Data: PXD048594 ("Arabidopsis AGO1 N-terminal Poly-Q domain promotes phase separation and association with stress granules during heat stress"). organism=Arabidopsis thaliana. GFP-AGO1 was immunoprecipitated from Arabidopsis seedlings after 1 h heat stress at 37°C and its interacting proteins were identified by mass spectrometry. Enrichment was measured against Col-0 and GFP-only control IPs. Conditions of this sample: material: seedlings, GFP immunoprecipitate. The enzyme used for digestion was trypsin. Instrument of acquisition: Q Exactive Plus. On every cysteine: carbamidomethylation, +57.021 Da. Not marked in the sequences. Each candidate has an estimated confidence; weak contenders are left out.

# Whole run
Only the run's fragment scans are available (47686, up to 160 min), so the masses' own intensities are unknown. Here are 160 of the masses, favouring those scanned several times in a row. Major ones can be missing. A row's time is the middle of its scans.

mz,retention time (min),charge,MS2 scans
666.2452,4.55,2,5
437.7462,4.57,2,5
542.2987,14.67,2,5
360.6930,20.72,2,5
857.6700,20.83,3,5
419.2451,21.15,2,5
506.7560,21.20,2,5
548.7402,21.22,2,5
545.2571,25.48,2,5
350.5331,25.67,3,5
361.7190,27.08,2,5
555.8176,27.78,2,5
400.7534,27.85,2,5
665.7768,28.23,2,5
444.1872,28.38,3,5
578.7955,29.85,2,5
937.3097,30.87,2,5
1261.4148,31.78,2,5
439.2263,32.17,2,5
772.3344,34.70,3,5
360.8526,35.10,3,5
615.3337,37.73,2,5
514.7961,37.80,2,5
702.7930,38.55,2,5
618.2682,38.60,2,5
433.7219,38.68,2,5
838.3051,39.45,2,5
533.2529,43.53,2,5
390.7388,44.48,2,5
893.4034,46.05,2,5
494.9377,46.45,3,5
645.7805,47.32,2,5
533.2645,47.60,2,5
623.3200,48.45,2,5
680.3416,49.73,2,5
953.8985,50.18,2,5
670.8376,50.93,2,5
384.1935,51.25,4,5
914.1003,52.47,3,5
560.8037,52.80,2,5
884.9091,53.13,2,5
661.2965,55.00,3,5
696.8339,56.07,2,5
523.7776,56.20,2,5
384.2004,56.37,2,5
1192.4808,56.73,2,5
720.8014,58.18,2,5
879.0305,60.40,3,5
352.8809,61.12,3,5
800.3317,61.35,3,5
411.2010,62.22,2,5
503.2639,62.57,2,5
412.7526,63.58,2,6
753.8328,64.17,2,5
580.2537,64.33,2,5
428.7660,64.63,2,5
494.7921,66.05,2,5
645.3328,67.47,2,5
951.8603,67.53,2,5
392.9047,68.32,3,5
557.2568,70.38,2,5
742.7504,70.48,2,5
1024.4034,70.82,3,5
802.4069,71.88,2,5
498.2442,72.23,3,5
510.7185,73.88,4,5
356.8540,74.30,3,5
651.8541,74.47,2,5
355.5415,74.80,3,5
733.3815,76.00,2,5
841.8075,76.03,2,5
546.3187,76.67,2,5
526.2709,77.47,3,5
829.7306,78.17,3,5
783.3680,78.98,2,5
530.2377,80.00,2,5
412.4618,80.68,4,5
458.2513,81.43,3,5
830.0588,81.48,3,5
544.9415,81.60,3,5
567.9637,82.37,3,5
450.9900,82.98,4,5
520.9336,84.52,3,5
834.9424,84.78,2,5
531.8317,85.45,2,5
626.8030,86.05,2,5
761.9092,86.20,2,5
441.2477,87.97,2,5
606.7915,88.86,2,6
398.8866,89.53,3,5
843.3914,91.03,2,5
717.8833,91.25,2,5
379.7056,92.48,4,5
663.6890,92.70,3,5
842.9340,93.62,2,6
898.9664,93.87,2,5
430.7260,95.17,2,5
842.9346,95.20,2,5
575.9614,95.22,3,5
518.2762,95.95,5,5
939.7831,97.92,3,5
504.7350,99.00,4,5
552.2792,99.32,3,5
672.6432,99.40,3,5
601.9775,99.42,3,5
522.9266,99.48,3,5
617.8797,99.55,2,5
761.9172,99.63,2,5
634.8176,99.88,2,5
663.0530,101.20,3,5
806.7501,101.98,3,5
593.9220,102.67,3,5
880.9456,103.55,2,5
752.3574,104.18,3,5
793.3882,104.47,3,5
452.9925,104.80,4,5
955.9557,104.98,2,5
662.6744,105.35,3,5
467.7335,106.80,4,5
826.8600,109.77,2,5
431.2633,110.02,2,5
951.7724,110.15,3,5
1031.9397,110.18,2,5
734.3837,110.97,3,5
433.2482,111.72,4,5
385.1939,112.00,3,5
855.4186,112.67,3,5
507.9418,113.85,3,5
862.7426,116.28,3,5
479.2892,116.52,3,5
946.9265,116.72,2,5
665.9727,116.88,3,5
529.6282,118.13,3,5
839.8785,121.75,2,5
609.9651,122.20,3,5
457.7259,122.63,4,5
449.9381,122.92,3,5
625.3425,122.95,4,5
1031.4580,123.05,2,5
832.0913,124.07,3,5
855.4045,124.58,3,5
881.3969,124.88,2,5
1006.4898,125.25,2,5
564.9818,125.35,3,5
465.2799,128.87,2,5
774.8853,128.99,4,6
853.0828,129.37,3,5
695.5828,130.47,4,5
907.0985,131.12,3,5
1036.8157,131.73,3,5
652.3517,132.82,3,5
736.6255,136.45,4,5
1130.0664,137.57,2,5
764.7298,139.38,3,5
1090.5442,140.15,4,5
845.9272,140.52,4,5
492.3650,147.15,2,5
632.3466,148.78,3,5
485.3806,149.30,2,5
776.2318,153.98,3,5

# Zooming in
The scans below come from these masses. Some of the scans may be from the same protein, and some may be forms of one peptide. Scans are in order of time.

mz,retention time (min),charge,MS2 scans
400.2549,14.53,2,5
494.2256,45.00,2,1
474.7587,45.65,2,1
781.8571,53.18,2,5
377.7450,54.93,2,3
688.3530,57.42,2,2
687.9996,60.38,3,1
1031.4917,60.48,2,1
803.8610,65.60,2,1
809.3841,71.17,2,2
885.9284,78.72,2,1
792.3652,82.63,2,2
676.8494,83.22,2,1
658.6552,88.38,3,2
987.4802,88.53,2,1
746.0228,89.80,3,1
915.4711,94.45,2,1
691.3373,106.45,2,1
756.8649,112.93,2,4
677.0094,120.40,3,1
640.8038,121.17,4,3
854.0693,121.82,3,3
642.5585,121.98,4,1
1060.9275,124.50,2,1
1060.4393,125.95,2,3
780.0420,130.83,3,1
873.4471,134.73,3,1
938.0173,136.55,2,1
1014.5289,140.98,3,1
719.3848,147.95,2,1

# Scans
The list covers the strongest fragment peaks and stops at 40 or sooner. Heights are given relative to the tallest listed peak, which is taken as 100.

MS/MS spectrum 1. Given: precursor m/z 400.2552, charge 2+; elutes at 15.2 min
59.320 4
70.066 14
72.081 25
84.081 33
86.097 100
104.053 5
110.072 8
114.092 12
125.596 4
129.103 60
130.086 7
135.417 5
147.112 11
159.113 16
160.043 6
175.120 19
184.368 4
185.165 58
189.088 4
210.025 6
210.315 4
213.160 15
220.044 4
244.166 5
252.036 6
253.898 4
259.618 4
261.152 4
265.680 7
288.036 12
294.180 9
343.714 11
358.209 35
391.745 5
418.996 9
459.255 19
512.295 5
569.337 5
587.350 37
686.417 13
What each peak is: 147.112 [y1+]; 261.152 [y3+]; 358.209 [y4+]; 459.255 [y5+]; 587.350 [y6+]; 294.180 [y6++]; 686.417 [y7+]; 343.714 [y7++]; 213.160 [b2+]; 129.103 [y1-H2O+]; 130.086 [y1-NH3+]; 569.337 [y6-H2O+]; 185.165 [a2+]; 391.745 [precursor-NH3++]; 70.066 [imm. P]; 72.081 [imm. V]; 84.081 [imm. K-NH3]; 86.097 [imm. L/I]
Peptide: IVKTPGGK
Match confidence: 0.99
Lower-ranked matches: n/a
From: Large ribosomal subunit protein eL34z (RPL34A, Q42351) (or a close relative)

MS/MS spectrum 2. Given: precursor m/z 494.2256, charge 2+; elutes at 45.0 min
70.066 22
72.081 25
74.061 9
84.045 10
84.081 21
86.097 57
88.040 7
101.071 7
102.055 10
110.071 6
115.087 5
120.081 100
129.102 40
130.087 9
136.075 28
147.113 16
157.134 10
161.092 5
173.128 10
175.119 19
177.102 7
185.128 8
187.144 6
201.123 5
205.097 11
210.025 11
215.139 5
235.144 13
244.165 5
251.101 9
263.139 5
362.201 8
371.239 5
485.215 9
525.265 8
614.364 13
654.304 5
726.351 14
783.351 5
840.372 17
What each peak is: 147.113 [y1+]; 362.201 [y3+]; 525.265 [y4+]; 263.139 [y4++]; 654.304 [y5+]; 783.351 [y6+]; 840.372 [y7+]; 205.097 [b2+]; 129.102 [y1-H2O+]; 130.087 [y1-NH3+]; 177.102 [a2+]; 485.215 [precursor-H2O++]; 84.045 [imm. E-H2O]; 84.081 [imm. K-NH3]; 101.071 [imm. Q]; 102.055 [imm. E]; 120.081 [imm. F]; 136.075 [imm. Y]
Peptide: FGEEYSQK
Match confidence: 0.99
Lower-ranked matches: n/a
From: mRNA cap guanine-N(7) methyltransferase 1 (At3g20650, Q9LHQ7)

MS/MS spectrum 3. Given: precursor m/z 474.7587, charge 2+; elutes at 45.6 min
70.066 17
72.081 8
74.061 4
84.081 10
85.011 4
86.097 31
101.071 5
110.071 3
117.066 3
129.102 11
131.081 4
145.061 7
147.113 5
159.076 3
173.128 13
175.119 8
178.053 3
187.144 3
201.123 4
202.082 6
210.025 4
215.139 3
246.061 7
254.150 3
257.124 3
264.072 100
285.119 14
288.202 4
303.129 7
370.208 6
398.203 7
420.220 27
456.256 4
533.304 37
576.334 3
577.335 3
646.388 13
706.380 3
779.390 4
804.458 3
What each peak is: 175.119 [y1+]; 420.220 [y4+]; 533.304 [y5+]; 646.388 [y6+]; 804.458 [y8+]; 145.061 [b2+]; 202.082 [b3+]; 303.129 [b4+]; 285.119 [b4-H2O+]; 398.203 [b5-H2O+]; 117.066 [a2+]; 131.081 [int(GT-CO)]; 159.076 [int(GT)]; 187.144 [int(TI-CO)]; 215.139 [int(TI)]; 74.061 [imm. T]; 86.097 [imm. L/I]
Peptide: SGGTILGTSR
Match confidence: 0.99
Lower-ranked matches: n/a
From: ATP-dependent 6-phosphofructokinase 1 (PFK1, Q9M0F9)

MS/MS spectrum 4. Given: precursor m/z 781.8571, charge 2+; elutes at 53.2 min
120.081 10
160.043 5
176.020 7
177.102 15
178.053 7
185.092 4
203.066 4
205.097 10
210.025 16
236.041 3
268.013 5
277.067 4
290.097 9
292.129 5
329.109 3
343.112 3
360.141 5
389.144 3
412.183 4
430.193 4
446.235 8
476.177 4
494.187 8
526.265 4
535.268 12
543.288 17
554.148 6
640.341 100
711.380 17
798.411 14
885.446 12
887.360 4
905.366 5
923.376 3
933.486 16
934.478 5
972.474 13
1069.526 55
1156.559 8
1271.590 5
What each peak is: 446.235 [y4+]; 543.288 [y5+]; 640.341 [y6+]; 711.380 [y7+]; 798.411 [y8+]; 885.446 [y9+]; 972.474 [y10+]; 1069.526 [y11+]; 535.268 [y11++]; 1156.559 [y12+]; 1271.590 [y13+]; 205.097 [b2+]; 292.129 [b3+]; 494.187 [b5+]; 923.376 [b10+]; 526.265 [y5-NH3+]; 389.144 [b4-H2O+]; 476.177 [b5-H2O+]; 905.366 [b10-H2O+]; 177.102 [a2+]; 185.092 [int(SP)]; 203.066 [int(SD)]; 290.097 [int(SDS)]; 430.193 [int(PSSSA)]; 120.081 [imm. F]
Peptide: GFSDSPSSSAPPPSSR
Match confidence: 0.99
Lower-ranked matches: n/a
From: mRNA cap guanine-N(7) methyltransferase 1 (At3g20650, Q9LHQ7)

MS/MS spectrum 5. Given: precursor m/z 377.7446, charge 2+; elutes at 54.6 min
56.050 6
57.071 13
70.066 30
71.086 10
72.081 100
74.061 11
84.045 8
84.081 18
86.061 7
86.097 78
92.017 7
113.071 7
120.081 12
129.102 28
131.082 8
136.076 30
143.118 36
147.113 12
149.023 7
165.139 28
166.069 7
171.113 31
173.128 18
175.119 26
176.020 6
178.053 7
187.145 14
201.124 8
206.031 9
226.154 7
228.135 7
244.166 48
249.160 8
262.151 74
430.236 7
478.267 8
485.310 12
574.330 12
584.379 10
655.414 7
What each peak is: 147.113 [y1+]; 244.166 [y2+]; 485.310 [y5+]; 584.379 [y6+]; 655.414 [y7+]; 171.113 [b2+]; 129.102 [y1-H2O+]; 226.154 [y2-H2O+]; 143.118 [a2+]; 228.135 [int(VAG)]; 70.066 [imm. P]; 72.081 [imm. V]; 84.081 [imm. K-NH3]; 86.097 [imm. L/I]
Peptide: VAVAGIPK
Match confidence: 0.99
Lower-ranked matches: n/a
From: ATP-dependent 6-phosphofructokinase 1 (PFK1, Q9M0F9) (or a close relative)

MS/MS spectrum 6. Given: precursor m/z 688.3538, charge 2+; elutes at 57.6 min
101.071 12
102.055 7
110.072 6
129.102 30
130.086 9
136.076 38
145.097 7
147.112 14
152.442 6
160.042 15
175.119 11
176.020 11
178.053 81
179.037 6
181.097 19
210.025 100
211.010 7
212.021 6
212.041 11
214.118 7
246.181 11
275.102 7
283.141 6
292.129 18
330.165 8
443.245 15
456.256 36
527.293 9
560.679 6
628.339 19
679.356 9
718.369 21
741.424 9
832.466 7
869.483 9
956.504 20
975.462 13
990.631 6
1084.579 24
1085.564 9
What each peak is: 175.119 [y1+]; 456.256 [y4+]; 527.293 [y5+]; 628.339 [y6+]; 741.424 [y7+]; 869.483 [y8+]; 1084.579 [y10+]; 292.129 [b2+]; 275.102 [b2-NH3+]; 101.071 [imm. Q]; 136.076 [imm. Y]
Peptide: YQQSQLTAPPSR
Match confidence: 0.99
Lower-ranked matches: n/a
From: Casein kinase 1-like protein 1 (CKL1, P42158) (or a close relative)

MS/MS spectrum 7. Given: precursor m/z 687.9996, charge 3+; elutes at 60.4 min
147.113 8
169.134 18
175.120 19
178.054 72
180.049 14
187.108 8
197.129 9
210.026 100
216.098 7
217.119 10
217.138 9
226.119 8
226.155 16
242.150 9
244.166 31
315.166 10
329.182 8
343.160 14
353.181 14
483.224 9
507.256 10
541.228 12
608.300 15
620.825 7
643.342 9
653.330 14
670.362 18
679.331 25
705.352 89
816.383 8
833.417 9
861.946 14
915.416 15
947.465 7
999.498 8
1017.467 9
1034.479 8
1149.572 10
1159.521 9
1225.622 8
What each peak is: 175.120 [y1+]; 507.256 [y5+]; 608.300 [y6+]; 705.352 [y7+]; 353.181 [y7++]; 833.417 [y8+]; 947.465 [y9+]; 1034.479 [y10+]; 187.108 [b2+]; 315.166 [b4+]; 915.416 [b10+]; 816.383 [y8-NH3+]; 1017.467 [y10-NH3+]; 226.119 [b3-H2O+]; 216.098 [int(SGA)]; 242.150 [int(GAL)]; 329.182 [int(SGAL)]; 343.160 [int(LDN)]
Peptide: VSGALDNSGNISNQPTSSSAR
Match confidence: 0.99
Lower-ranked matches: n/a
From: Casein kinase 1-like protein 1 (CKL1, P42158)

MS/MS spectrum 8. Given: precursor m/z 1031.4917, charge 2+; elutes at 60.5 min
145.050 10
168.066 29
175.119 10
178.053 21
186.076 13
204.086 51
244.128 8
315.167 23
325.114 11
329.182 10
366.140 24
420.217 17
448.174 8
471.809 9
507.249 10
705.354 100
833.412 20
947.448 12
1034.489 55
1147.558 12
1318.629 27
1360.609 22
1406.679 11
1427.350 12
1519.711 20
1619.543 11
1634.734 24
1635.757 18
Same neutral mass as scan 7, in a different charge state and at about the same time. Shared peaks include that scan's b4+, y1+, y5+, y7+, y8+, y9+ and y10+.
What each peak is: 175.119 [y1+]; 420.217 [y4+]; 507.249 [y5+]; 705.354 [y7+]; 833.412 [y8+]; 947.448 [y9+]; 1034.489 [y10+]; 1147.558 [y11+]; 1318.629 [y13+]; 1519.711 [y15+]; 1634.734 [y16+]; 244.128 [b3+]; 315.167 [b4+]; 329.182 [int(SGAL)]
Peptide: VSGALDNSGNISNQPTSSSAR
Match confidence: 0.99
Lower-ranked matches: n/a
From: Casein kinase 1-like protein 1 (CKL1, P42158)

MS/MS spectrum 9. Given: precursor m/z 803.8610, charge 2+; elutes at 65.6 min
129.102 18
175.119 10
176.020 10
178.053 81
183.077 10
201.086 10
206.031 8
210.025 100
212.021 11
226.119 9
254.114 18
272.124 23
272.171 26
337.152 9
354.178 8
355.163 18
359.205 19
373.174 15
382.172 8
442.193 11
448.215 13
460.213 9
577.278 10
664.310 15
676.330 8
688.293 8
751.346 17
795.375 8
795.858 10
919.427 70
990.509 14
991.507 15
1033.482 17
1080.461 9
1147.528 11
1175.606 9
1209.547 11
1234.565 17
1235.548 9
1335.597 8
What each peak is: 175.119 [y1+]; 272.171 [y2+]; 359.205 [y3+]; 577.278 [y5+]; 664.310 [y6+]; 751.346 [y7+]; 919.427 [y9+]; 460.213 [y9++]; 1033.482 [y10+]; 1147.528 [y11+]; 1234.565 [y12+]; 1335.597 [y13+]; 201.086 [b2+]; 272.124 [b3+]; 373.174 [b4+]; 688.293 [b7+]; 183.077 [b2-H2O+]; 254.114 [b3-H2O+]; 355.163 [b4-H2O+]; 442.193 [b5-H2O+]
Peptide: [Acetyl]-ASATSNNPASSSMSPR
Match confidence: 0.99
Lower-ranked matches: n/a
From: La-related protein 1C (LARP1C, Q94K80)

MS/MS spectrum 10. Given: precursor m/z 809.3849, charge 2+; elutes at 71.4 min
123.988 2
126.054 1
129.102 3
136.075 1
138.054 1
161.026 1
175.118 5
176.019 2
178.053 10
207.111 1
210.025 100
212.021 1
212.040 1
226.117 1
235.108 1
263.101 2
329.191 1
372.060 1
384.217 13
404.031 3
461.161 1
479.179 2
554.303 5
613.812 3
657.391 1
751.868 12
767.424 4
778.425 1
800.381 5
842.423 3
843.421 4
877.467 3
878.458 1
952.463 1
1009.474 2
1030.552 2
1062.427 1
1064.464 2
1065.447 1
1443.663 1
What each peak is: 175.118 [y1+]; 554.303 [y5+]; 767.424 [y7+]; 384.217 [y7++]; 613.812 [y12++]; 751.868 [y14++]; 263.101 [b2+]; 479.179 [b4+]; 1064.464 [b10+]; 952.463 [y9-NH3+]; 1009.474 [y10-NH3+]; 461.161 [b4-H2O+]; 235.108 [a2+]; 800.381 [precursor-H2O++]
Peptide: DFESLGSDGRPGPQR
Match confidence: 0.99
Lower-ranked matches: n/a
From: RNA-binding protein Y14 (Y14, F4I9J7)

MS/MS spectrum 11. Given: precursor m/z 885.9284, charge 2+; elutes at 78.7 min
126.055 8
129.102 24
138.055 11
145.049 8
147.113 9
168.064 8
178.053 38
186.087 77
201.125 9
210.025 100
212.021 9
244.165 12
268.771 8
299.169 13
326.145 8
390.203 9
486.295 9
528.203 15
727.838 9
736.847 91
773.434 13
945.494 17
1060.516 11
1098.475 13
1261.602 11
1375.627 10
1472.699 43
What each peak is: 147.113 [y1+]; 773.434 [y7+]; 945.494 [y9+]; 1060.516 [y10+]; 1261.602 [y12+]; 1375.627 [y14+]; 1472.699 [y15+]; 736.847 [y15++]; 186.087 [b2+]; 299.169 [b3+]; 129.102 [y1-H2O+]; 727.838 [y15-H2O++]; 326.145 [int(PGGN)]; 528.203 [int(PGGNSN[Deamidated])]
Peptide: GQIPGGNSN[Deamidated]GDAVVEVEK
Match confidence: 0.85
Lower-ranked matches: n/a
From: DEAD-box ATP-dependent RNA helicase 8 (RH8, Q8RXK6)

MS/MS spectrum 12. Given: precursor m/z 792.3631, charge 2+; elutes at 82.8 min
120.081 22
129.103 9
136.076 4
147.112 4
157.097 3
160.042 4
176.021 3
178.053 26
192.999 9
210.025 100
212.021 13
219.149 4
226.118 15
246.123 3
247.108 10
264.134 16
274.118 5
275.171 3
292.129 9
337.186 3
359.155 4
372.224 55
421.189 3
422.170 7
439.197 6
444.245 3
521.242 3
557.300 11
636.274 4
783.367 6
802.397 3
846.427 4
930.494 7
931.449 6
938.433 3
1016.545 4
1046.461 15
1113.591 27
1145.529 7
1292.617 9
What each peak is: 147.112 [y1+]; 275.171 [y2+]; 372.224 [y3+]; 802.397 [y7+]; 1046.461 [y9+]; 1145.529 [y10+]; 292.129 [b2+]; 439.197 [b3+]; 129.103 [y1-H2O+]; 274.118 [b2-H2O+]; 421.189 [b3-H2O+]; 422.170 [b3-NH3+]; 521.242 [b4-NH3+]; 264.134 [a2+]; 226.118 [int(PQ)]; 120.081 [imm. F]; 136.076 [imm. Y]
Peptide: QYFVDEDDTVPQK
Match confidence: 0.99
Lower-ranked matches: n/a
From: ATP-dependent 6-phosphofructokinase 1 (PFK1, Q9M0F9)

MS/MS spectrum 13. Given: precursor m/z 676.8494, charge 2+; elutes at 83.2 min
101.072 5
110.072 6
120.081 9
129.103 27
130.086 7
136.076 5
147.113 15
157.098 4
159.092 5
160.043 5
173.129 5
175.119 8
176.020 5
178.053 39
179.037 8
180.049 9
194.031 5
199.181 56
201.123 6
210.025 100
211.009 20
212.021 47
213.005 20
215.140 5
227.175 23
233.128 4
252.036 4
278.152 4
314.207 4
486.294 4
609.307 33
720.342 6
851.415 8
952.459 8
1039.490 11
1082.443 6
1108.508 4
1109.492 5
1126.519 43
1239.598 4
What each peak is: 147.113 [y1+]; 278.152 [y2+]; 609.307 [y5+]; 851.415 [y7+]; 952.459 [y8+]; 1039.490 [y9+]; 1126.519 [y10+]; 1239.598 [y11+]; 227.175 [b2+]; 314.207 [b3+]; 129.103 [y1-H2O+]; 130.086 [y1-NH3+]; 720.342 [y6-NH3+]; 1108.508 [y10-H2O+]; 1109.492 [y10-NH3+]; 199.181 [a2+]; 173.129 [int(LS-CO)]; 201.123 [int(LS)]; 101.072 [imm. Q]; 120.081 [imm. F]
Peptide: LLSSTNQPSFMK
Match confidence: 0.99
Lower-ranked matches: n/a
From: ATP-dependent 6-phosphofructokinase 1 (PFK1, Q9M0F9)

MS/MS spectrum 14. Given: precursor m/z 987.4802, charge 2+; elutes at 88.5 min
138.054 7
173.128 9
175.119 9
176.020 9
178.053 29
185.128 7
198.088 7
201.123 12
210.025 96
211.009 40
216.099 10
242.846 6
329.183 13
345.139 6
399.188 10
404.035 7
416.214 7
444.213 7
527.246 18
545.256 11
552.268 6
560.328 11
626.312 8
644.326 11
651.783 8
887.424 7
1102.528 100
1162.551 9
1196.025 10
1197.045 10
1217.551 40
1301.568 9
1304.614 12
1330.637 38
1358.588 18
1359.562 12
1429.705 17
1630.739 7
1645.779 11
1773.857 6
What each peak is: 175.119 [y1+]; 560.328 [y4+]; 1102.528 [y9+]; 1217.551 [y10+]; 1330.637 [y11+]; 1429.705 [y12+]; 1645.779 [y14+]; 887.424 [y15++]; 201.123 [b2+]; 329.183 [b3+]; 416.214 [b4+]; 545.256 [b5+]; 644.326 [b6+]; 399.188 [b4-NH3+]; 527.246 [b5-H2O+]; 626.312 [b6-H2O+]; 173.128 [a2+]; 198.088 [int(QS-H2O)]; 216.099 [int(QS)]; 345.139 [int(QSE)]
Peptide: TVQSEVIDPNSEDWKAR
Match confidence: 0.99
Lower-ranked matches: n/a
From: DEAD-box ATP-dependent RNA helicase 8 (RH8, Q8RXK6)

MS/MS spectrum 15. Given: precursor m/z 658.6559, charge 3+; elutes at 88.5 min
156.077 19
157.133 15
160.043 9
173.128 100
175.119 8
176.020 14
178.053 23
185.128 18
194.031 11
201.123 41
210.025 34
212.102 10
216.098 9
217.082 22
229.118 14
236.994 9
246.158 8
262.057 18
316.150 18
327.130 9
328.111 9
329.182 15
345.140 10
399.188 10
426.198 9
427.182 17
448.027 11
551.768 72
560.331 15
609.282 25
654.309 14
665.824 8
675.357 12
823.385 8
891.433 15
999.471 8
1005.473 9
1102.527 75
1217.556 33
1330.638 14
The same neutral mass as scan 14, in a different charge state and at about the same time. Shared peaks include that scan's b2+, b3+, y1+, y4+, y9+, y10+ and y11+.
What each peak is: 175.119 [y1+]; 246.158 [y2+]; 560.331 [y4+]; 675.357 [y5+]; 891.433 [y7+]; 1005.473 [y8+]; 1102.527 [y9+]; 551.768 [y9++]; 1217.556 [y10+]; 609.282 [y10++]; 1330.638 [y11+]; 665.824 [y11++]; 201.123 [b2+]; 329.182 [b3+]; 399.188 [b4-NH3+]; 173.128 [a2+]; 212.102 [int(PN)]; 216.098 [int(QS)]; 217.082 [int(SE)]; 229.118 [int(EV)]; 316.150 [int(SEV)]; 327.130 [int(DPN)]; 345.140 [int(QSE)]
Peptide: TVQSEVIDPNSEDWKAR
Match confidence: 0.99
Lower-ranked matches: n/a
From: DEAD-box ATP-dependent RNA helicase 8 (RH8, Q8RXK6)

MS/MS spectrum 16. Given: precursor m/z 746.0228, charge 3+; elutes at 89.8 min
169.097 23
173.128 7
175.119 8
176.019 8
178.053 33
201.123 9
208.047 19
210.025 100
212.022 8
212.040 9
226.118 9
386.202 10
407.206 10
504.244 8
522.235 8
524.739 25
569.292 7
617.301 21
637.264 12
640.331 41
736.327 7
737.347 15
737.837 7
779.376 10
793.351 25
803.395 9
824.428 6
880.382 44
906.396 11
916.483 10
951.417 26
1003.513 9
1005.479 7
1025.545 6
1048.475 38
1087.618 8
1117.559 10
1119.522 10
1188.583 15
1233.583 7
What each peak is: 175.119 [y1+]; 407.206 [y3+]; 522.235 [y4+]; 637.264 [y5+]; 736.327 [y6+]; 793.351 [y7+]; 880.382 [y8+]; 951.417 [y9+]; 1048.475 [y10+]; 524.739 [y10++]; 1119.522 [y11+]; 201.123 [b2+]; 386.202 [b4+]; 1117.559 [b10+]; 1188.583 [b11+]; 173.128 [a2+]; 169.097 [int(AP)]; 504.244 [int(YPKD)]; 569.292 [int(PKDVE)]; 640.331 [int(PKDVEA)]
Peptide: ISNAYPKDVEAPASGVDDMTR
Match confidence: 0.99
Lower-ranked matches: n/a
From: Myosin-6 (XI-2, Q9LKB9)

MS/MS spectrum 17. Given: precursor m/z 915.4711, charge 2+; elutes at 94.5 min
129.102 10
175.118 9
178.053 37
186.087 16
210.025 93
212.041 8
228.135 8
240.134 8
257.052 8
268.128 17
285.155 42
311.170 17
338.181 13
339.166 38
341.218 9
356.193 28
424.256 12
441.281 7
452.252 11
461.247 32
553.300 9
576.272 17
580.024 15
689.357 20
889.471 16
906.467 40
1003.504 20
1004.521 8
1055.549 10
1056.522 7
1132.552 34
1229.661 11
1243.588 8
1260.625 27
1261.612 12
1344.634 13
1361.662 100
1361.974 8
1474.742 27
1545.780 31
What each peak is: 175.118 [y1+]; 461.247 [y4+]; 576.272 [y5+]; 689.357 [y6+]; 889.471 [y8+]; 1003.504 [y9+]; 1132.552 [y10+]; 1260.625 [y11+]; 1361.662 [y12+]; 1474.742 [y13+]; 1545.780 [y14+]; 186.087 [b2+]; 285.155 [b3+]; 356.193 [b4+]; 1243.588 [y11-NH3+]; 1344.634 [y12-NH3+]; 268.128 [b3-NH3+]; 338.181 [b4-H2O+]; 339.166 [b4-NH3+]; 452.252 [b5-NH3+]; 553.300 [b6-NH3+]; 906.467 [precursor-H2O++]; 228.135 [int(GVA)]; 341.218 [int(GVAI)]
Peptide: QGVAITQENSLLDNTAR
Match confidence: 0.99
Lower-ranked matches: n/a
From: Glucose-6-phosphate isomerase 1, chloroplastic (PGI1, Q8H103)

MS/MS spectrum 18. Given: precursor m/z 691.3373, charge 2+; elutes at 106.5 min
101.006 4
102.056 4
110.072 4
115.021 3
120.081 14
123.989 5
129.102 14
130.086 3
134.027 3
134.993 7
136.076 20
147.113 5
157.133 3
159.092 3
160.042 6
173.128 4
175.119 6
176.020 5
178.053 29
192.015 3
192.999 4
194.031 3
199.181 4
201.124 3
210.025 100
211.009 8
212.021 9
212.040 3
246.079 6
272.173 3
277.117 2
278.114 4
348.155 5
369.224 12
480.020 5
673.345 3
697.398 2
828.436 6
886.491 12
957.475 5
What each peak is: 175.119 [y1+]; 272.173 [y2+]; 369.224 [y3+]; 697.398 [y6+]; 828.436 [y7+]; 957.475 [y8+]; 278.114 [b3+]; 102.056 [imm. E]; 120.081 [imm. F]; 136.076 [imm. Y]
Peptide: GGYFEMTNLPPR
Match confidence: 0.65
Lower-ranked matches: GGYFEMTNIPPR (confidence 0.25)
From: Glutamate--glyoxylate aminotransferase 1 (GGAT1, Q9LR30) (or a close relative)

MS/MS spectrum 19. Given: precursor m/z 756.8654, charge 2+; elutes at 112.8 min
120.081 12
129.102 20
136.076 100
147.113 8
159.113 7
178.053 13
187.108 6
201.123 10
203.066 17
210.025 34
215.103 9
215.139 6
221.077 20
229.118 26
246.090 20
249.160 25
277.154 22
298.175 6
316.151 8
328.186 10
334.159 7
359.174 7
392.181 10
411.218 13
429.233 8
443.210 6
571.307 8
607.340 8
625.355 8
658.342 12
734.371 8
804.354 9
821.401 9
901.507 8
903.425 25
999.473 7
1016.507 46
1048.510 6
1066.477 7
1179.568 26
What each peak is: 221.077 [y2+]; 334.159 [y3+]; 246.090 [b2+]; 359.174 [b3+]; 804.354 [b7+]; 903.425 [b8+]; 1016.507 [b9+]; 1179.568 [b10+]; 203.066 [y2-H2O+]; 316.151 [y3-H2O+]; 443.210 [b8-H2O++]; 999.473 [b9-NH3+]; 187.108 [int(DV-CO)]; 201.123 [int(LS)]; 215.103 [int(DV)]; 229.118 [int(ID)]; 249.160 [int(LY-CO)]; 277.154 [int(LY)]; 328.186 [int(DVL)]; 392.181 [int(YID)]; 136.076 [imm. Y]
Peptide: MNLSKDDVLYIDS
Match confidence: 0.99
Lower-ranked matches: n/a
From: mRNA cap guanine-N(7) methyltransferase 1 (At3g20650, Q9LHQ7)

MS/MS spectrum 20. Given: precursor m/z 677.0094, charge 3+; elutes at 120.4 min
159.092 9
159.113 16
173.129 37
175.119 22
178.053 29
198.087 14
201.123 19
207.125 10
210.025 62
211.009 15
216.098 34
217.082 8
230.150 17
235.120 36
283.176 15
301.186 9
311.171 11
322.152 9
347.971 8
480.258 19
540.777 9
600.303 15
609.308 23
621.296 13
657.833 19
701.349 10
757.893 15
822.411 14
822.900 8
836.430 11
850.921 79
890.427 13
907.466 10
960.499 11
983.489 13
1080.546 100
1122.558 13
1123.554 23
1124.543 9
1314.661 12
What each peak is: 175.119 [y1+]; 480.258 [y4+]; 836.430 [y8+]; 983.489 [y9+]; 1080.546 [y10+]; 540.777 [y10++]; 609.308 [y11++]; 1314.661 [y12+]; 657.833 [y12++]; 701.349 [y13++]; 757.893 [y14++]; 822.411 [y15++]; 850.921 [y16++]; 907.466 [y17++]; 216.098 [b3+]; 600.303 [y11-H2O++]; 198.087 [b3-H2O+]; 311.171 [b4-H2O+]; 173.129 [int(SL-CO)]; 201.123 [int(SL)]; 207.125 [int(PH-CO)]; 235.120 [int(PH)]; 322.152 [int(SPH)]
Peptide: GASLGELSPHPFAVADAAYR
Match confidence: 0.99
Lower-ranked matches: n/a
From: Myosin-6 (XI-2, Q9LKB9) (or a close relative)

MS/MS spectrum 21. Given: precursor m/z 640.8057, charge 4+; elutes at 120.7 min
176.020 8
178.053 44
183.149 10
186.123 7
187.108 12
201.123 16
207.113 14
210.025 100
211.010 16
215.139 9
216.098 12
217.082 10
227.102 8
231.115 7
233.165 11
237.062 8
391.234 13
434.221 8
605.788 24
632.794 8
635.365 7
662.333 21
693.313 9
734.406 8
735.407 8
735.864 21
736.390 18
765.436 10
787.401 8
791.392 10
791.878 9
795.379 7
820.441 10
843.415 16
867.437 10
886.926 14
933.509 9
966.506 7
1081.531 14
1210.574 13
What each peak is: 635.365 [y5+]; 966.506 [y8+]; 1081.531 [y9+]; 1210.574 [y10+]; 605.788 [y10++]; 662.333 [y11++]; 735.864 [y12++]; 843.415 [y14++]; 820.441 [y7-NH3+]; 791.392 [y13-NH3++]
Peptide: FKSNPEGDSQFLEDETTKNFAR
Match confidence: 0.90
Lower-ranked matches: n/a
From: mRNA cap guanine-N(7) methyltransferase 1 (At3g20650, Q9LHQ7)

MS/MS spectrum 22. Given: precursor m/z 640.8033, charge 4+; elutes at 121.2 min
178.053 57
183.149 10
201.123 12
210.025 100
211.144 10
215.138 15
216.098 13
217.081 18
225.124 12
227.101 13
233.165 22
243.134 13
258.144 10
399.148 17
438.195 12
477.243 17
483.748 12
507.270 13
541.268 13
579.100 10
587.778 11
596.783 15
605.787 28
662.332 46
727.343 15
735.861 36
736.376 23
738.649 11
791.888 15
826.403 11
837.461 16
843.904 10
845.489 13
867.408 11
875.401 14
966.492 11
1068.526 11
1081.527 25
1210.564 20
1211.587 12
The same precursor as scan 21. The peaks in common include that scan's y8+, y9+, y10+, y10++, y11++ and y12++.
What each peak is: 507.270 [y4+]; 837.461 [y7+]; 966.492 [y8+]; 483.748 [y8++]; 1081.527 [y9+]; 541.268 [y9++]; 1210.564 [y10+]; 605.787 [y10++]; 662.332 [y11++]; 735.861 [y12++]; 477.243 [b4+]; 875.401 [b8+]; 438.195 [b8++]; 596.783 [y10-H2O++]; 727.343 [y12-NH3++]; 399.148 [int(PEGD)]
Peptide: FKSNPEGDSQFLEDETTKNFAR
Match confidence: 0.90
Lower-ranked matches: n/a
From: mRNA cap guanine-N(7) methyltransferase 1 (At3g20650, Q9LHQ7)

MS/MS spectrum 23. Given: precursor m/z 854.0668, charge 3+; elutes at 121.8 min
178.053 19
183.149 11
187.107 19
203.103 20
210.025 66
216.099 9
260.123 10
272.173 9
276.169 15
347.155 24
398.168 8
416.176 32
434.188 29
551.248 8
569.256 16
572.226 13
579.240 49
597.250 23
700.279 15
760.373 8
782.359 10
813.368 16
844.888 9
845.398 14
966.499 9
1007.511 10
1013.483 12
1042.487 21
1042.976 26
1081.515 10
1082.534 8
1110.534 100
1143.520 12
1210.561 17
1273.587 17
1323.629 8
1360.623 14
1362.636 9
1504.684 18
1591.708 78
Same neutral mass as scan 22, in a different charge state. The peaks in common include that scan's y8+, y9+ and y10+.
What each peak is: 966.499 [y8+]; 1081.515 [y9+]; 1210.561 [y10+]; 1323.629 [y11+]; 1042.487 [y18++]; 276.169 [b2+]; 760.373 [b7+]
Peptide: FKSNPEGDSQFLEDETTKNFAR
Match confidence: 0.90
Lower-ranked matches: n/a
From: mRNA cap guanine-N(7) methyltransferase 1 (At3g20650, Q9LHQ7)

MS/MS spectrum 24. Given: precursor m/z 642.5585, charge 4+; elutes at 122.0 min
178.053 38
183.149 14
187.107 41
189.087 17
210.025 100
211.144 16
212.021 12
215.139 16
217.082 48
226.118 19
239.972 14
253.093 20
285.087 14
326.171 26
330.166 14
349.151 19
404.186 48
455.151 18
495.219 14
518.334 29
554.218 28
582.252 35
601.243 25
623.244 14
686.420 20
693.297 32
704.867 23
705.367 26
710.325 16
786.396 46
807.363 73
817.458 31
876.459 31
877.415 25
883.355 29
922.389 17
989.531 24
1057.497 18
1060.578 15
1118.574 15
What each peak is: 876.459 [y8+]; 989.531 [y9+]; 1060.578 [y10+]; 704.867 [y13++]; 786.396 [y14++]; 253.093 [b2+]; 455.151 [b4+]; 554.218 [b5+]; 883.355 [b8+]; 623.244 [b6-H2O+]; 349.151 [int(YAN)]; 705.367 [y13++ iso1]
Peptide: DHSDVSNQLYANYAIGKDVQAMK
Match confidence: 0.90
Lower-ranked matches: n/a
From: V-type proton ATPase subunit B3 (VHA-B3, Q8W4E2) (or a close relative)

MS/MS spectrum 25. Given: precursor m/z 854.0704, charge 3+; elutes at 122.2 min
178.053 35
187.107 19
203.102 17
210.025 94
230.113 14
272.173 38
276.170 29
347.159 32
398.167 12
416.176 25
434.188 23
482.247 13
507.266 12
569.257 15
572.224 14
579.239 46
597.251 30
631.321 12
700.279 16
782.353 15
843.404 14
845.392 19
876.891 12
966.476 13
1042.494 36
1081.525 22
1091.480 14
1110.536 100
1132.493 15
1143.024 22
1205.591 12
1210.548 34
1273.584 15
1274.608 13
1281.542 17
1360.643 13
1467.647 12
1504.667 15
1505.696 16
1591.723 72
Same neutral mass as scan 21, at another charge, but 2 min later. The peaks in common include that scan's y9+, y10+ and y14++.
What each peak is: 507.266 [y4+]; 1081.525 [y9+]; 1210.548 [y10+]; 843.404 [y14++]; 1042.494 [y18++]; 1143.024 [y20++]; 276.170 [b2+]
Peptide: FKSNPEGDSQFLEDETTKNFAR
Match confidence: 0.90
Lower-ranked matches: n/a
From: mRNA cap guanine-N(7) methyltransferase 1 (At3g20650, Q9LHQ7)

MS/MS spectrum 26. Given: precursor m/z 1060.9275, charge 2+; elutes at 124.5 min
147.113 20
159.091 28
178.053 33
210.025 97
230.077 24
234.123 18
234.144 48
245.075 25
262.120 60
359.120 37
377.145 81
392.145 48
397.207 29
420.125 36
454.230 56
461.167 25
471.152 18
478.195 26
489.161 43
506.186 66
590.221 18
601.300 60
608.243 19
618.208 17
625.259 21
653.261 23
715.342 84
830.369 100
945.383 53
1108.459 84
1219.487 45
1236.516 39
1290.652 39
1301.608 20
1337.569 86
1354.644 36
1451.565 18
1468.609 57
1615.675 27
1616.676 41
What each peak is: 147.113 [y1+]; 234.144 [y2+]; 397.207 [y3+]; 454.230 [y4+]; 601.300 [y5+]; 715.342 [y6+]; 830.369 [y7+]; 945.383 [y8+]; 1108.459 [y9+]; 1236.516 [y10+]; 1337.569 [y11+]; 1468.609 [y12+]; 1615.675 [y13+]; 262.120 [b2+]; 377.145 [b3+]; 506.186 [b4+]; 653.261 [b5+]; 1219.487 [y10-NH3+]; 1451.565 [y12-NH3+]; 489.161 [b4-NH3+]; 234.123 [a2+]; 478.195 [a4+]; 625.259 [a5+]; 230.077 [int(ND)]; 245.075 [int(DE)]; 359.120 [int(NDE)]; 392.145 [int(DEF)]; 1616.676 [y13+ iso1]
Peptide: FNDEFMTQYDN[Deamidated]NFGYSK
Match confidence: 0.90
Lower-ranked matches: FNDEFMTQYDNN[Deamidated]FGYSK (confidence 0.10)
From: Glutamate--glyoxylate aminotransferase 1 (GGAT1, Q9LR30)

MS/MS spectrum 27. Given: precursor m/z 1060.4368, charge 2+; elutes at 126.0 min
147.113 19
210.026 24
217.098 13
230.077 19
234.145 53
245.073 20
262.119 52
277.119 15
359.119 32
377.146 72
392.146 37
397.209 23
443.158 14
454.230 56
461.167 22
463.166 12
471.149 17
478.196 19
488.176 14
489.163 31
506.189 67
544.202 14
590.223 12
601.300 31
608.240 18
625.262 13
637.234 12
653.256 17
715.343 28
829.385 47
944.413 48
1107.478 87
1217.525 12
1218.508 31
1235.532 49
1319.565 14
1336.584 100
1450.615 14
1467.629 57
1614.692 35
Relative to scan 26, the neutral mass is about 0.98 Da lighter. Recurring here: that scan's b4+, b5+, y1+, y2+, y3+, y4+, y5+ and y6+. Shifted by that mass: that scan's y7+ to 829.385, y8+ to 944.413, y9+ to 1107.478, y10+ to 1235.532, y11+ to 1336.584.
What each peak is: 147.113 [y1+]; 234.145 [y2+]; 397.209 [y3+]; 454.230 [y4+]; 601.300 [y5+]; 715.343 [y6+]; 829.385 [y7+]; 944.413 [y8+]; 1107.478 [y9+]; 1235.532 [y10+]; 1336.584 [y11+]; 1467.629 [y12+]; 1614.692 [y13+]; 262.119 [b2+]; 377.146 [b3+]; 506.189 [b4+]; 653.256 [b5+]; 1217.525 [y10-H2O+]; 1218.508 [y10-NH3+]; 1319.565 [y11-NH3+]; 488.176 [b4-H2O+]; 489.163 [b4-NH3+]; 478.196 [a4+]; 625.262 [a5+]; 230.077 [int(ND)]; 277.119 [int(EF)]; 359.119 [int(NDE)]; 392.146 [int(DEF)]
Peptide: FNDEFMTQYDNNFGYSK
Match confidence: 0.99
Lower-ranked matches: n/a
From: Glutamate--glyoxylate aminotransferase 1 (GGAT1, Q9LR30)

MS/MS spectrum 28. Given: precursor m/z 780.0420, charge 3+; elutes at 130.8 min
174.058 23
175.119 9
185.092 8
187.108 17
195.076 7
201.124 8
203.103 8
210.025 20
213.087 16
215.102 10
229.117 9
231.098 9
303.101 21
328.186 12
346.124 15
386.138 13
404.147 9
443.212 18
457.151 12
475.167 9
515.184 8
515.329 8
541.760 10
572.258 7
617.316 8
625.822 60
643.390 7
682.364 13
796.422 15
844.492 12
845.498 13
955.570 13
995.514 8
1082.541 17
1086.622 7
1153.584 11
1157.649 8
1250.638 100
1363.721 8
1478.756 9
What each peak is: 995.514 [y9+]; 1082.541 [y10+]; 1153.584 [y11+]; 1250.638 [y12+]; 625.822 [y12++]; 1363.721 [y13+]; 682.364 [y13++]; 1478.756 [y14+]; 796.422 [y15++]; 174.058 [b1+]; 303.101 [b2+]; 404.147 [b3+]; 386.138 [b3-H2O+]; 515.184 [b4-H2O+]; 187.108 [int(DV-CO)]; 201.124 [int(LD-CO)]; 203.103 [int(ET-CO)]; 213.087 [int(ET-H2O)]; 215.102 [int(DV)]; 229.117 [int(LD)]; 231.098 [int(ET)]; 328.186 [int(DVL)]; 346.124 [int(TED)]; 443.212 [int(DVLD)]; 475.167 [int(ETED)]
Peptide: [Acetyl]-METEDVLDIPASSNFGSEVKK
Match confidence: 0.99
Lower-ranked matches: n/a
From: Proline-rich spliceosome-associated (PSP) family protein / zinc knuckle (CCHC-type) family protein (MBB18.15, Q93YW4)

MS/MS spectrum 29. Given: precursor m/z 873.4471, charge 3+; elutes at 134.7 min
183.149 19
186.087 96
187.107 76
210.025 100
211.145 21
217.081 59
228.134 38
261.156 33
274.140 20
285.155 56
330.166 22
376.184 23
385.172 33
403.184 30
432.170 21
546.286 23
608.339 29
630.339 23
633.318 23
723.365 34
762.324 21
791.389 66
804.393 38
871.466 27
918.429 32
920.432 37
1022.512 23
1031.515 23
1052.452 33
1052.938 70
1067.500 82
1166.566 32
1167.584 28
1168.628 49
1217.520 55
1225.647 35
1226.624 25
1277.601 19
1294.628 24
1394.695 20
What each peak is: 261.156 [y2+]; 376.184 [y3+]; 546.286 [y5+]; 633.318 [y6+]; 791.389 [y8+]; 920.432 [y9+]; 1067.500 [y10+]; 1166.566 [y11+]; 1294.628 [y12+]; 1167.584 [y22++]; 186.087 [b2+]; 285.155 [b3+]; 1225.647 [b12+]; 1277.601 [y12-NH3+]; 608.339 [b6-H2O+]; 723.365 [b7-H2O+]; 228.134 [int(QV)]
Peptide: GQVLEVDGEKAVVQVFEGTSGIDNK
Match confidence: 0.99
Lower-ranked matches: n/a
From: V-type proton ATPase subunit B3 (VHA-B3, Q8W4E2) (or a close relative)

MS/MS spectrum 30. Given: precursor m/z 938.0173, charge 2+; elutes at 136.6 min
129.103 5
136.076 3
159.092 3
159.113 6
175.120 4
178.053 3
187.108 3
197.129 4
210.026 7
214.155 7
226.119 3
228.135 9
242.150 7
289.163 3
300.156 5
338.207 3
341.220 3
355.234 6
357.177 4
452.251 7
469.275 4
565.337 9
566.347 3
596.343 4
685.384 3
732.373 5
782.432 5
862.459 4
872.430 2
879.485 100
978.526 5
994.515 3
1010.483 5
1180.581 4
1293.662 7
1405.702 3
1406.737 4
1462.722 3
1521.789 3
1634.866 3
What each peak is: 175.120 [y1+]; 289.163 [y2+]; 685.384 [y5+]; 782.432 [y6+]; 879.485 [y7+]; 994.515 [y8+]; 1293.662 [y11+]; 1406.737 [y12+]; 242.150 [b2+]; 355.234 [b3+]; 469.275 [b4+]; 862.459 [y7-NH3+]; 338.207 [b3-NH3+]; 452.251 [b4-NH3+]; 565.337 [b5-NH3+]; 978.526 [b9-H2O+]; 214.155 [a2+]; 228.135 [int(LN)]; 341.220 [int(LLN)]; 159.092 [imm. W]
Peptide: QLLNLGELDPPPWLNR
Match confidence: 0.90
Lower-ranked matches: n/a
From: Proline-rich spliceosome-associated (PSP) family protein / zinc knuckle (CCHC-type) family protein (MBB18.15, Q93YW4)
Probably mixed in: ALDLGPQGIMFPMIESR (2+), giving 300.156 [b3+]; 732.373 [y6+]; 1010.483 [y8+]; 1180.581 [y10+]; 1405.702 [y12+]; 1462.722 [y13+]

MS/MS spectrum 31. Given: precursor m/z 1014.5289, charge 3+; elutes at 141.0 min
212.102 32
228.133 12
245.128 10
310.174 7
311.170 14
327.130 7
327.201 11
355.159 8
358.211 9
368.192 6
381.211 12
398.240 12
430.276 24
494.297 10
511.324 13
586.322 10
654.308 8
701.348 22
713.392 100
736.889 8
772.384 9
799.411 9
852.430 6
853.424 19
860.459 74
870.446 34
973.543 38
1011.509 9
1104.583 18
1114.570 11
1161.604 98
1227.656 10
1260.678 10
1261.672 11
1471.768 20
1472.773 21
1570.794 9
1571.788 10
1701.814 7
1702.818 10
What each peak is: 430.276 [y4+]; 713.392 [y7+]; 860.459 [y8+]; 973.543 [y9+]; 1104.583 [y10+]; 1161.604 [y11+]; 1260.678 [y12+]; 1471.768 [y14+]; 1701.814 [y16+]; 228.133 [b2+]; 327.201 [b3+]; 398.240 [b4+]; 511.324 [b5+]; 799.411 [b7+]; 870.446 [b8+]; 1114.570 [b10+]; 1227.656 [b11+]; 1570.794 [b14+]; 310.174 [b3-NH3+]; 381.211 [b4-NH3+]; 494.297 [b5-NH3+]; 852.430 [b8-H2O+]; 853.424 [b8-NH3+]; 212.102 [int(PN)]; 245.128 [int(PF)]; 311.170 [int(PNV)]; 327.130 [int(DPN)]; 355.159 [int(PADA)]; 358.211 [int(PFL)]; 368.192 [int(PNVG)]; 586.322 [int(PFLLD)]; 701.348 [int(PFLLDD)]; 1261.672 [y12+ iso1]; 1472.773 [y14+ iso1]; 1571.788 [b14+ iso1]; 1702.818 [y16+ iso1]
Peptide: QVVALCQAPFLLDDPNVGMLFPADAIAR
Match confidence: 0.99
Lower-ranked matches: n/a
From: Glutamate--glyoxylate aminotransferase 1 (GGAT1, Q9LR30)

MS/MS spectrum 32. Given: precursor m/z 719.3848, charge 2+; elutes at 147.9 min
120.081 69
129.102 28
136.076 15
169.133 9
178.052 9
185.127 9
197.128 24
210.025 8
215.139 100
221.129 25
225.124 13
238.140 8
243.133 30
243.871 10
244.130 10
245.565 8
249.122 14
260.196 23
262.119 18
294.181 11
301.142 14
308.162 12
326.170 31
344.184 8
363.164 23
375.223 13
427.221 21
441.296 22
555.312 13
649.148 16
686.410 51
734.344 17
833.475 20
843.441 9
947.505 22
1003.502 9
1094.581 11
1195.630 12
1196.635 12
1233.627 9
What each peak is: 260.196 [y2+]; 1094.581 [y11+]; 1195.630 [y12+]; 243.133 [b2+]; 344.184 [b3+]; 129.102 [y1-H2O+]; 225.124 [b2-H2O+]; 326.170 [b3-H2O+]; 427.221 [b4-H2O+]; 555.312 [b5-H2O+]; 215.139 [a2+]; 136.076 [imm. Y]; 1196.635 [y12+ iso1]
Peptide: IETTKGGSGSYPIK
Match confidence: 0.50
Lower-ranked matches: n/a
From: Non-specific phospholipase C4 (NPC4, Q9SRQ7), if the peptide is right

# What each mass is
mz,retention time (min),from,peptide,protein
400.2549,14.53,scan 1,IVKTPGGK,RPL34A (or a close relative)
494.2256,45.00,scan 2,FGEEYSQK,At3g20650
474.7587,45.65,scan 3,SGGTILGTSR,PFK1
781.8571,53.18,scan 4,GFSDSPSSSAPPPSSR,At3g20650
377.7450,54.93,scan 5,VAVAGIPK,PFK1 (or a close relative)
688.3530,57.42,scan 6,YQQSQLTAPPSR,CKL1 (or a close relative)
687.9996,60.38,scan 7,VSGALDNSGNISNQPTSSSAR,CKL1
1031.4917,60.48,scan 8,VSGALDNSGNISNQPTSSSAR,CKL1
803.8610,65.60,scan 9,[Acetyl]-ASATSNNPASSSMSPR,LARP1C
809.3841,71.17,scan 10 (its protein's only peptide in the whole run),DFESLGSDGRPGPQR,Y14 (rests on one peptide)
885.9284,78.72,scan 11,GQIPGGNSN[Deamidated]GDAVVEVEK,RH8
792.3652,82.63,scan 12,QYFVDEDDTVPQK,PFK1
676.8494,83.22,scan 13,LLSSTNQPSFMK,PFK1
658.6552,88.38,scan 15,TVQSEVIDPNSEDWKAR,RH8
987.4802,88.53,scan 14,TVQSEVIDPNSEDWKAR,RH8
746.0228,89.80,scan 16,ISNAYPKDVEAPASGVDDMTR,XI-2
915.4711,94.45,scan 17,QGVAITQENSLLDNTAR,PGI1
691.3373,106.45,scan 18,GGYFEMTNLPPR (I or L uncertain),GGAT1 (or a close relative)
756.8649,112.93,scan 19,MNLSKDDVLYIDS,At3g20650
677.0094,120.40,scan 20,GASLGELSPHPFAVADAAYR,XI-2 (or a close relative)
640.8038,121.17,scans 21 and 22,FKSNPEGDSQFLEDETTKNFAR,At3g20650
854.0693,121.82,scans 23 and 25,FKSNPEGDSQFLEDETTKNFAR,At3g20650
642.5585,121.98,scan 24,DHSDVSNQLYANYAIGKDVQAMK,VHA-B3 (or a close relative)
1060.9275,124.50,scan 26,FNDEFMTQYDN[Deamidated]NFGYSK (site uncertain),GGAT1
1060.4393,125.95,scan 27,FNDEFMTQYDNNFGYSK,GGAT1
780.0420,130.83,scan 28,[Acetyl]-METEDVLDIPASSNFGSEVKK,MBB18.15
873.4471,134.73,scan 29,GQVLEVDGEKAVVQVFEGTSGIDNK,VHA-B3 (or a close relative)
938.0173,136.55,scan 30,QLLNLGELDPPPWLNR,MBB18.15
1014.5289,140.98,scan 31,QVVALCQAPFLLDDPNVGMLFPADAIAR,GGAT1
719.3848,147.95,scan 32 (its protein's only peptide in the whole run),IETTKGGSGSYPIK (uncertain),"NPC4, if the peptide is right (rests on one peptide)"

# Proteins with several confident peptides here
- Scans 2, 4, 19, 21, 22, 23 and 25: 4 peptides of mRNA cap guanine-N(7) methyltransferase 1 (At3g20650, Q9LHQ7). These scans cover residues 4-41, 233-240 and 358-370 of its 370 residues.
- Scans 3, 5, 12 and 13: 4 peptides of ATP-dependent 6-phosphofructokinase 1 (PFK1, Q9M0F9). These scans cover residues 52-64, 156-165, 211-218 and 443-454 of its 473 residues. 1 of the peptides could also come from a close relative.
- Scans 6, 7 and 8: 2 peptides of Casein kinase 1-like protein 1 (CKL1, P42158). These scans cover residues 295-306 and 345-365 of its 450 residues. 1 of the peptides could also come from a close relative.
- Scans 11, 14 and 15: 2 peptides of DEAD-box ATP-dependent RNA helicase 8 (RH8, Q8RXK6). These scans cover residues 76-110 of its 505 residues.
- Scans 16 and 20: 2 peptides of Myosin-6 (XI-2, Q9LKB9). These scans cover residues 49-69 and 122-141 of its 1505 residues. 1 of the peptides could also come from a close relative.
- Scans 18, 26, 27 and 31: 3 peptides of Glutamate--glyoxylate aminotransferase 1 (GGAT1, Q9LR30). These scans cover residues 61-88, 301-312 and 464-480 of its 481 residues. 1 of the peptides could also come from a close relative.
- Scans 24 and 29: 2 peptides of V-type proton ATPase subunit B3 (VHA-B3, Q8W4E2). These scans cover residues 56-80 and 391-413 of its 487 residues. Each could also come from a close relative.
- Scans 28 and 30: 2 peptides of Proline-rich spliceosome-associated (PSP) family protein / zinc knuckle (CCHC-type) family protein (MBB18.15, Q93YW4). These scans cover residues 1-21 and 312-327 of its 532 residues.